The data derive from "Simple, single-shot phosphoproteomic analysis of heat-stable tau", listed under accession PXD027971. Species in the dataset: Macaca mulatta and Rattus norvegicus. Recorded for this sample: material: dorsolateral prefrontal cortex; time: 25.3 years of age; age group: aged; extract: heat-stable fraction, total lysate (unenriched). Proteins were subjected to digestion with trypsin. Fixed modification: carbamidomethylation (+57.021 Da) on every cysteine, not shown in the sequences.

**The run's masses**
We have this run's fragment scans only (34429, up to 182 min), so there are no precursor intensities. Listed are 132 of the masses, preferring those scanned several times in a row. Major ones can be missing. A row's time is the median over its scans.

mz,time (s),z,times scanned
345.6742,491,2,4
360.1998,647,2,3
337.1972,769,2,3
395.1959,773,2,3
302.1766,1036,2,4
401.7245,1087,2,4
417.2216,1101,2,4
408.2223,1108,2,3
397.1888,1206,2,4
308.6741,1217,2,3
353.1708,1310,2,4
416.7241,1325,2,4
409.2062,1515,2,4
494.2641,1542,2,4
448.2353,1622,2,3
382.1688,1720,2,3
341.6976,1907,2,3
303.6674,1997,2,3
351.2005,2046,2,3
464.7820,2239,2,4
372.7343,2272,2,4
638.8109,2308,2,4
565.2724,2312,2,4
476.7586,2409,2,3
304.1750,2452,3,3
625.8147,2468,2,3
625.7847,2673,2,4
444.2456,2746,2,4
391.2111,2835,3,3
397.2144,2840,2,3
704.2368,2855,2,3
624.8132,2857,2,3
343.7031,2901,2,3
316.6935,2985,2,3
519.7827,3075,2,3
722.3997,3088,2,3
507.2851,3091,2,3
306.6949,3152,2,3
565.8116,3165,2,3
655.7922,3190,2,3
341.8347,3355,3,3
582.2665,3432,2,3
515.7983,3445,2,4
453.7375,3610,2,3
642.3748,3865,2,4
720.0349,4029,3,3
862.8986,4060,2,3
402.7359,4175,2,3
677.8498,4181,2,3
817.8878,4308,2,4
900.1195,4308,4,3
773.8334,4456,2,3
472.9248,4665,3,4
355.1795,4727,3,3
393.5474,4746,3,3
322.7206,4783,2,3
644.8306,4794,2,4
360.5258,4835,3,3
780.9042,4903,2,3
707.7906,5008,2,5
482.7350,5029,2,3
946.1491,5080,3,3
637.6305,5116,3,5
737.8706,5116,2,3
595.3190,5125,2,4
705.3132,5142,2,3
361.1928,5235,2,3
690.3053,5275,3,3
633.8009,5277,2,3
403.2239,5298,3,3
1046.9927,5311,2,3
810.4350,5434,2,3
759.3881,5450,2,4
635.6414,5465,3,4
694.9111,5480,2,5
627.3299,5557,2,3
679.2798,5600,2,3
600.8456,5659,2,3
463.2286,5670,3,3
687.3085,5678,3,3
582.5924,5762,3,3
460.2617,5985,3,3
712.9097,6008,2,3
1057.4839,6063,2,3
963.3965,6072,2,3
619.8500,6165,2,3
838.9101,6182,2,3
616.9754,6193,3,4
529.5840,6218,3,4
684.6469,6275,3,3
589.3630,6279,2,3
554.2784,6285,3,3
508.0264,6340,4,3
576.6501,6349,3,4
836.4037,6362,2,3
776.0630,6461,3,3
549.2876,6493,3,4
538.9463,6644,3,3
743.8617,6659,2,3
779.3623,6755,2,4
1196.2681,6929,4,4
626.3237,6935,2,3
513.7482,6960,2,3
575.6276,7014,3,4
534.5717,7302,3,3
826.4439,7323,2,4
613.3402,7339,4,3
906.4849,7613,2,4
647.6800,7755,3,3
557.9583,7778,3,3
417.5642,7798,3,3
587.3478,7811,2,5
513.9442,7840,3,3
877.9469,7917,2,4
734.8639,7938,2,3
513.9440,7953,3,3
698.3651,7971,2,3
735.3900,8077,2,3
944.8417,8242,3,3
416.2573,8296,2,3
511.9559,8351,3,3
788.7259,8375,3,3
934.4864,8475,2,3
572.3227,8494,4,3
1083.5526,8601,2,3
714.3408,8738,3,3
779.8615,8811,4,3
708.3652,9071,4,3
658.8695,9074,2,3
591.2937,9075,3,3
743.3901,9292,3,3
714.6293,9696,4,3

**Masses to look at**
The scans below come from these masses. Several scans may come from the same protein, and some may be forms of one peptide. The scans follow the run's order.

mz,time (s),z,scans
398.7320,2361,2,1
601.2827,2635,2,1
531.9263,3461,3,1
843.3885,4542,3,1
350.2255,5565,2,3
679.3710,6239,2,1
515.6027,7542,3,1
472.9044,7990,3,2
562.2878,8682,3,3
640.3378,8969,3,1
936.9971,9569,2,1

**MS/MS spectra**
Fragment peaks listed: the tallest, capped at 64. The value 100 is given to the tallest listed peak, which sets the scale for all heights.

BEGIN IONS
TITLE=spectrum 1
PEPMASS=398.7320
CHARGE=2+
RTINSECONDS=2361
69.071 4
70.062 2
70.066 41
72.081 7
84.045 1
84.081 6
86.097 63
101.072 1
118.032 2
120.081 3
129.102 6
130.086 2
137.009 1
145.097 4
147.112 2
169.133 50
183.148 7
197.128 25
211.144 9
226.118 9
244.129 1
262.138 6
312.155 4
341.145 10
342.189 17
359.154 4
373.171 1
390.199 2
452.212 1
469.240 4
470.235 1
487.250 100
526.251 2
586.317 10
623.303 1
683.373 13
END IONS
Possible identities:
* IPVPQDK | 99%
Fragment annotation: 70.07 (imm P) | 72.08 (imm V) | 84.05 (imm Q-NH3) | 84.08 (imm K-NH3) | 86.10 (imm L/I) | 101.07 (imm Q) | 129.10 (y1-H2O) | 130.09 (y1-NH3) | 147.11 (y1) | 169.13 (internal-PV-CO) | 183.15 (a2) | 197.13 (internal-PV) | 211.14 (b2) | 226.12 (internal-PQ) | 244.13 (y4^2) | 262.14 (y2) | 341.15 (internal-PQD) | 342.19 (y6^2) | 373.17 (y3-NH3) | 390.20 (y3) | 469.24 (y4-H2O) | 487.25 (y4) | 586.32 (y5) | 683.37 (y6)

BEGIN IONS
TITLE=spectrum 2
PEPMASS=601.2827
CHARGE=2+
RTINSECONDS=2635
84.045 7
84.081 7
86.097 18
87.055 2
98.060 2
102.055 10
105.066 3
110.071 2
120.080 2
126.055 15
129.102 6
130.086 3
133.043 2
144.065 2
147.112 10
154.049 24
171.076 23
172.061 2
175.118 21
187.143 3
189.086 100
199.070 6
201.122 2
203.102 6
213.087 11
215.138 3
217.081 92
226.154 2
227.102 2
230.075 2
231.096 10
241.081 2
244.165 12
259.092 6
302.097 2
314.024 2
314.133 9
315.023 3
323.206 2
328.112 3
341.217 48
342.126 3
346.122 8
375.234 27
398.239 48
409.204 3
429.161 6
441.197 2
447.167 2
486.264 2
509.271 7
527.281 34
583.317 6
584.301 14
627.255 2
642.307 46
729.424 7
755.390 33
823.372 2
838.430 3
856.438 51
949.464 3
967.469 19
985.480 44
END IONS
Possible identities:
* SEETLDEGPPK | 99%
Fragment annotation: 84.05 (imm E-H2O) | 84.08 (imm K-NH3) | 86.10 (imm L/I) | 102.06 (imm E) | 129.10 (y1-H2O) | 130.09 (y1-NH3) | 147.11 (y1) | 187.14 (internal-TL-CO) | 189.09 (a2) | 199.07 (b2-H2O) | 203.10 (internal-ET-CO) | 213.09 (internal-ET-H2O) | 215.14 (internal-TL) | 217.08 (b2) | 226.15 (y2-H2O) | 231.10 (internal-ET) | 241.08 (internal-EE-H2O) | 244.17 (y2) | 259.09 (internal-EE) | 302.10 (internal-DEG) | 323.21 (y3-H2O) | 328.11 (b3-H2O) | 341.22 (y3) | 346.12 (b3) | 398.24 (y4) | 429.16 (b4-H2O) | 447.17 (b4) | 509.27 (y5-H2O) | 527.28 (y5) | 642.31 (y6) | 755.39 (y7) | 838.43 (y8-H2O) | 856.44 (y8) | 967.47 (y9-H2O) | 985.48 (y9)

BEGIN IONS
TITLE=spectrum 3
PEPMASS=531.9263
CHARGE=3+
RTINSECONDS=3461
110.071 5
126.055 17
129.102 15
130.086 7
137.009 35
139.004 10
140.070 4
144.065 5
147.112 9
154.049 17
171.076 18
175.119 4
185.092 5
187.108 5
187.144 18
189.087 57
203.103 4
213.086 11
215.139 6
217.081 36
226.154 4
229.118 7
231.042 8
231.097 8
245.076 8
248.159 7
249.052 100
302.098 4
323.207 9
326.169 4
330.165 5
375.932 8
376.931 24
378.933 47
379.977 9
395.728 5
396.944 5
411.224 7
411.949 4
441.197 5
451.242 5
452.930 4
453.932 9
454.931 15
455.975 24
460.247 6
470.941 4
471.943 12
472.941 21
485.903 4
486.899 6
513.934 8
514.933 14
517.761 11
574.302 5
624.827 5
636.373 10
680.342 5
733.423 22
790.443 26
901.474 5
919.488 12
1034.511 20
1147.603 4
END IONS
Compared with scan 2, the neutral mass is about 392.21 Da heavier. Shared peaks include that scan's b2 and y1. Moved by the same mass: scan 2's y2 to 636.37 (y5 here), y3 to 733.42 (y6 here), y4 to 790.44 (y7 here), y5 to 919.49 (y8 here), y6 to 1034.51 (y9 here).
Possible identities:
* SEETLDEGPPKYTK | 99%
Fragment annotation: 129.10 (y1-H2O) | 130.09 (y1-NH3) | 147.11 (y1) | 189.09 (a2) | 217.08 (b2) | 248.16 (y2) | 302.10 (internal-DEG) | 323.21 (internal-PPK) | 330.17 (internal-TLD) | 395.73 (y7^2) | 411.22 (y3) | 451.24 (y8-H2O^2) | 460.25 (y8^2) | 517.76 (y9^2) | 574.30 (y10^2) | 624.83 (y11^2) | 636.37 (y5) | 680.34 (y12-H2O^2) | 733.42 (y6) | 790.44 (y7) | 901.47 (y8-H2O) | 919.49 (y8) | 1034.51 (y9) | 1147.60 (y10)

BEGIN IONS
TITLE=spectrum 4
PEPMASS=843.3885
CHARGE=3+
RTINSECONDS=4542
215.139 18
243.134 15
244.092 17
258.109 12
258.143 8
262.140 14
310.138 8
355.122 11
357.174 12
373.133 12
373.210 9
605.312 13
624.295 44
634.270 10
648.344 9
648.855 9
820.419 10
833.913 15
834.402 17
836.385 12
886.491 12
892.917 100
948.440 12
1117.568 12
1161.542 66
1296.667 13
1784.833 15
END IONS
Possible identities:
* IENEEQPPDEGKPEVACTLEDK with an M+1 precursor | 90%
Fragment annotation: 215.14 (a2) | 243.13 (b2) | 244.09 (internal-EN) | 258.11 (internal-EQ) | 262.14 (y2) | 310.14 (internal-PPD) | 355.12 (internal-ENE-H2O) | 357.17 (b3) | 373.13 (internal-ENE) | 605.31 (y5) | 624.30 (internal-PPDEGK) | 836.39 (y7) | 892.92 (y16^2) | 948.44 (y17-NH3^2) | 1161.54 (y10) | 1784.83 (y16)

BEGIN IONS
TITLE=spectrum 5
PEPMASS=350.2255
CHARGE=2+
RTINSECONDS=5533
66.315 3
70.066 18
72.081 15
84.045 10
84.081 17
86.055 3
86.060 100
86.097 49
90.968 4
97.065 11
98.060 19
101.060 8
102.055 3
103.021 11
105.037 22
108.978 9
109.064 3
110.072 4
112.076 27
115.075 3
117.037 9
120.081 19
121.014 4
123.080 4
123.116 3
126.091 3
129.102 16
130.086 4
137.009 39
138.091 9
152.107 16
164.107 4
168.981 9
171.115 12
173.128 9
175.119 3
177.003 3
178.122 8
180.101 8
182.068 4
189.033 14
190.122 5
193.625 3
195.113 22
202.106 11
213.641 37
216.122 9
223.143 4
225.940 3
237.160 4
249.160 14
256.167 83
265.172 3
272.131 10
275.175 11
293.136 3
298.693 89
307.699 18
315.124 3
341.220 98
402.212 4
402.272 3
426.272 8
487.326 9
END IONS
Possible identities: no confident match

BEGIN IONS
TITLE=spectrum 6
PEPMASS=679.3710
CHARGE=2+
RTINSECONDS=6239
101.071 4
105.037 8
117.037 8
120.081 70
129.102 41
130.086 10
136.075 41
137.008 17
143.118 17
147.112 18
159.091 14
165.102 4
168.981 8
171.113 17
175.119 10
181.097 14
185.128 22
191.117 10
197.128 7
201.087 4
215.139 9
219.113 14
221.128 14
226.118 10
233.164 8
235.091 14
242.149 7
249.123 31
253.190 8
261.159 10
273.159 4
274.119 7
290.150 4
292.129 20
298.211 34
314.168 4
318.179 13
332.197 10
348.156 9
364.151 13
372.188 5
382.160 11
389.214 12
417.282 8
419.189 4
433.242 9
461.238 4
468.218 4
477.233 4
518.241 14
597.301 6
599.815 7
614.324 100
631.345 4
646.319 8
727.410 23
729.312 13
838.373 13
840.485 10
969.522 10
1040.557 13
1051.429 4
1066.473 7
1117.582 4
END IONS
Possible identities:
* VAFAEIIPQNQK | 90%
Fragment annotation: 101.07 (imm Q) | 120.08 (imm F) | 129.10 (y1-H2O) | 130.09 (y1-NH3) | 143.12 (a2) | 147.11 (y1) | 171.11 (b2) | 290.15 (internal-AFA) | 314.17 (internal-AEI) | 318.18 (b3) | 348.16 (internal-FAE) | 372.19 (y3-NH3) | 389.21 (b4) | 419.19 (internal-AFAE) | 461.24 (internal-FAEI) | 468.22 (internal-PQNQ) | 597.30 (y5-NH3) | 614.32 (y5) | 631.35 (b6) | 727.41 (y6) | 840.49 (y7) | 969.52 (b9) | 1040.56 (y9)

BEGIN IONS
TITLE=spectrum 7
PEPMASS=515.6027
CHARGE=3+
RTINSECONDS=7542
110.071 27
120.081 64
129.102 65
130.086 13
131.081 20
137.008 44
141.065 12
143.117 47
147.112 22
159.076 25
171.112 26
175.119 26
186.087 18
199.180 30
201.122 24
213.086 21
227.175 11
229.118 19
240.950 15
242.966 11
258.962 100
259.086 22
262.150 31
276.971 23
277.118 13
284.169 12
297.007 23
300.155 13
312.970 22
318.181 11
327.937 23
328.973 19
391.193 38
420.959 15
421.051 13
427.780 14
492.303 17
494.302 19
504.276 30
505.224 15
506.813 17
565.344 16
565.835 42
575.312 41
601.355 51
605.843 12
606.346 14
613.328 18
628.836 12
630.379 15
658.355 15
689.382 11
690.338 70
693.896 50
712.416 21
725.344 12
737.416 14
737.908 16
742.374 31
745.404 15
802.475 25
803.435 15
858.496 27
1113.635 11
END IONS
Possible identities:
* KNLQEEIDALESR | 99%
Fragment annotation: 175.12 (y1) | 262.15 (y2) | 391.19 (y3) | 504.28 (y4) | 575.31 (y5) | 613.33 (b5) | 690.34 (y6) | 725.34 (b6-NH3) | 742.37 (b6)

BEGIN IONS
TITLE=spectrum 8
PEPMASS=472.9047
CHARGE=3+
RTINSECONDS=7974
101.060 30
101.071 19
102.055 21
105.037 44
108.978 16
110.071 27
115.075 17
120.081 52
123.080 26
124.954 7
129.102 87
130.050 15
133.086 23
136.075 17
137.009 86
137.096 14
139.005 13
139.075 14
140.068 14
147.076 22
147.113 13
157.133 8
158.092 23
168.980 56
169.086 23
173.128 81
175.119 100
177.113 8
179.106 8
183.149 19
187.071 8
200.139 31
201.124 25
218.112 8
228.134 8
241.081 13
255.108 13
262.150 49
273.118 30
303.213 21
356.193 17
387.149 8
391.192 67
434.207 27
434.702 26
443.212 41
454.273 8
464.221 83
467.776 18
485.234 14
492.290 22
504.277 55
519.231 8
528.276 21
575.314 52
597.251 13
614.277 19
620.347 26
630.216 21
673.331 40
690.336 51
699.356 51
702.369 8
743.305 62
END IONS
Compared with scan 7, this peptide measures about 128.09 Da lighter. Recurring here: that scan's y1, y2, y3, y4, y5 and y6. Moved by the same mass: that scan's b5 to 485.23 (b4 here), b6 to 614.28 (b5 here).
Possible identities:
* NLQEEIDALESR | 99%
Fragment annotation: 101.07 (imm Q) | 102.06 (imm E) | 158.09 (y1-NH3) | 175.12 (y1) | 200.14 (a2) | 228.13 (b2) | 262.15 (y2) | 356.19 (b3) | 387.15 (internal-QEE) | 391.19 (y3) | 485.23 (b4) | 504.28 (y4) | 575.31 (y5) | 597.25 (b5-NH3) | 614.28 (b5) | 690.34 (y6)

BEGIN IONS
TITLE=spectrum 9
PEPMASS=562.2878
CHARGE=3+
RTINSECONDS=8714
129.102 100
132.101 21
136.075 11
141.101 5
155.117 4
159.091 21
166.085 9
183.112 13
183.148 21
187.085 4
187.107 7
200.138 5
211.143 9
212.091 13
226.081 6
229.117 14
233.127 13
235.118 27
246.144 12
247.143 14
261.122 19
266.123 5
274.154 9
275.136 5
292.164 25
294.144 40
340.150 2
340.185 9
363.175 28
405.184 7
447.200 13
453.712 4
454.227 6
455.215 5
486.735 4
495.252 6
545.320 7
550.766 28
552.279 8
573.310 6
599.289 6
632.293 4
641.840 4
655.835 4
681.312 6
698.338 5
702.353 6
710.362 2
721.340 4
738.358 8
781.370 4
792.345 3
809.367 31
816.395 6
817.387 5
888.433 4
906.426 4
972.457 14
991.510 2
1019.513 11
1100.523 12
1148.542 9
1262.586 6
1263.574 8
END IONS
Possible identities:
* KYPYWPHQPIENL | 99%
Fragment annotation: 132.10 (y1) | 136.08 (imm Y) | 159.09 (imm W) | 229.12 (y2-NH3) | 246.14 (y2) | 274.15 (b2-H2O) | 275.14 (b2-NH3) | 292.16 (b2) | 340.19 (internal-PIE) | 363.18 (internal-PHQ) | 447.20 (internal-PYW) | 454.23 (internal-PIEN) | 486.74 (b7^2) | 550.77 (b8^2) | 552.28 (b4) | 573.31 (internal-PHQPI) | 599.29 (b9^2) | 655.84 (b10^2) | 681.31 (internal-PYWPH) | 702.35 (internal-PHQPIE) | 710.36 (a5) | 721.34 (b5-NH3) | 738.36 (b5) | 809.37 (internal-PYWPHQ) | 972.46 (b7) | 1100.52 (b8)

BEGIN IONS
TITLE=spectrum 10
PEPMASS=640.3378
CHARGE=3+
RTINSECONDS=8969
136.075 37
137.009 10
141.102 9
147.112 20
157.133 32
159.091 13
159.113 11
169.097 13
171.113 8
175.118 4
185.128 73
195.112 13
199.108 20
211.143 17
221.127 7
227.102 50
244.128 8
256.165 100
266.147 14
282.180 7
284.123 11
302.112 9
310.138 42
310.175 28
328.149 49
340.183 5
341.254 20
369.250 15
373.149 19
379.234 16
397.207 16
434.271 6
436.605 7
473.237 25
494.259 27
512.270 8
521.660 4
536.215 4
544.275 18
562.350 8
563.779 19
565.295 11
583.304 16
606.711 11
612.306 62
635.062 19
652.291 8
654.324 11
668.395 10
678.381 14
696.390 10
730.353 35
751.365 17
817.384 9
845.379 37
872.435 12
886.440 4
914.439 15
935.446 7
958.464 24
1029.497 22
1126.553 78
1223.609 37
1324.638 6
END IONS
Possible identities:
* LAALPETPPAIDWAYYK | 99%
Fragment annotation: 136.08 (imm Y) | 141.10 (internal-PA-CO) | 147.11 (y1) | 157.13 (a2) | 159.09 (imm W) | 169.10 (internal-PA) | 171.11 (internal-TP-CO) | 185.13 (b2) | 195.11 (internal-PP) | 199.11 (internal-TP) | 211.14 (internal-LP) | 227.10 (internal-PE) | 256.17 (b3) | 266.15 (internal-PPA) | 282.18 (internal-ALP) | 302.11 (internal-DW) | 310.14 (internal-PET-H2O) | 310.18 (y2) | 328.15 (internal-PET) | 340.18 (internal-LPE) | 341.25 (a4) | 369.25 (b4) | 373.15 (internal-DWA) | 379.23 (internal-PPAI) | 397.21 (internal-PAID) | 473.24 (y3) | 494.26 (internal-PPAID) | 536.22 (internal-DWAY) | 544.28 (y4) | 563.78 (y9^2) | 612.31 (y10^2) | 654.32 (internal-PAIDWA) | 668.40 (a7) | 678.38 (b7-H2O) | 696.39 (b7) | 730.35 (y5) | 845.38 (y6) | 958.46 (y7) | 1029.50 (y8) | 1126.55 (y9) | 1223.61 (y10)

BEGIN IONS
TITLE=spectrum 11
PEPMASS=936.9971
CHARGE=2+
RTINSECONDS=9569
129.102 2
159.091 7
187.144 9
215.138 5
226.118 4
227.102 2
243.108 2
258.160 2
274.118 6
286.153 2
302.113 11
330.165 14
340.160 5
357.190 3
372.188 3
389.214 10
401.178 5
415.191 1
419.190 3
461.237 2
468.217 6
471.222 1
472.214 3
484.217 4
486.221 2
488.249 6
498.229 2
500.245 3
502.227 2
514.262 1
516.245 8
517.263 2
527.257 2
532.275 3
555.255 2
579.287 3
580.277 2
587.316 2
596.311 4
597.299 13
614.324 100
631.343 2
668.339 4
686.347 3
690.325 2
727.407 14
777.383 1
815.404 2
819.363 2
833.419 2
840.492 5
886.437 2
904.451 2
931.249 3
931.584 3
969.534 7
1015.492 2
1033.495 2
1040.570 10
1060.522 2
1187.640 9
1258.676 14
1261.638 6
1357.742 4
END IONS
Against scan 6, this peptide measures about 515.25 Da heavier. Recurring here: scan 6's y5, y6, y7 and y9. Shifted by that mass: that scan's b3 to 833.42 (b7 here), b4 to 904.45 (b8 here).
Possible identities:
* TIDWVAFAEIIPQNQK | 99%
Fragment annotation: 129.10 (y1-H2O) | 159.09 (imm W) | 187.14 (a2) | 215.14 (b2) | 226.12 (internal-PQ) | 243.11 (internal-QN) | 258.16 (internal-WV-CO) | 274.12 (internal-DW-CO) | 286.15 (internal-WV) | 302.11 (internal-DW) | 330.17 (b3) | 340.16 (internal-PQN) | 357.19 (internal-WVA) | 372.19 (y3-NH3) | 389.21 (y3) | 401.18 (internal-DWV) | 419.19 (internal-AFAE) | 461.24 (internal-FAEI) | 468.22 (internal-PQNQ) | 472.21 (internal-DWVA) | 488.25 (a4) | 498.23 (b4-H2O) | 500.25 (y4-NH3) | 514.26 (internal-IDWV) | 516.25 (b4) | 597.30 (b5-H2O) | 614.32 (y5) | 668.34 (b6-H2O) | 686.35 (b6) | 727.41 (y6) | 815.40 (b7-H2O) | 833.42 (b7) | 840.49 (y7) | 886.44 (b8-H2O) | 904.45 (b8) | 969.53 (y8) | 1015.49 (b9-H2O) | 1033.50 (b9) | 1040.57 (y9) | 1187.64 (y10) | 1258.68 (y11) | 1357.74 (y12)

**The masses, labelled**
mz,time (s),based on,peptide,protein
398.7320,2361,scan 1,IPVPQDK,ATP5PD
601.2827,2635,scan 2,SEETLDEGPPK,FKBP3
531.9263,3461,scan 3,SEETLDEGPPKYTK,FKBP3
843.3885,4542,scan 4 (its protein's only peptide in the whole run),IENEEQPPDEGKPEVACTLEDK with an M+1 precursor,TCEAL2 (rests on one peptide)
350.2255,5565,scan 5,unknown,-
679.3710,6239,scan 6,VAFAEIIPQNQK,ATP5PD
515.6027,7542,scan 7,KNLQEEIDALESR,PFDN4
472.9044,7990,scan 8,NLQEEIDALESR,PFDN4
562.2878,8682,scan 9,KYPYWPHQPIENL,ATP5PD
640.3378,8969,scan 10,LAALPETPPAIDWAYYK,ATP5PD
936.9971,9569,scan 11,TIDWVAFAEIIPQNQK,ATP5PD

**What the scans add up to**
- Scans 1, 6, 9, 10 and 11: 5 peptides of ATP synthase peripheral stalk subunit d, mitochondrial (ATP5PD, F6PTU2). These scans cover residues 10-25, 42-58, 79-85 and 149-161 of its 161 residues.
- Scans 2 and 3: 2 peptides of peptidylprolyl isomerase (FKBP3, A0A1D5RJL3). These scans cover residues 100-113 of its 224 residues.
- Scans 7 and 8: 2 peptides of Prefoldin subunit 4 (PFDN4, A0A1D5RGY0). These scans cover residues 92-104 of its 134 residues.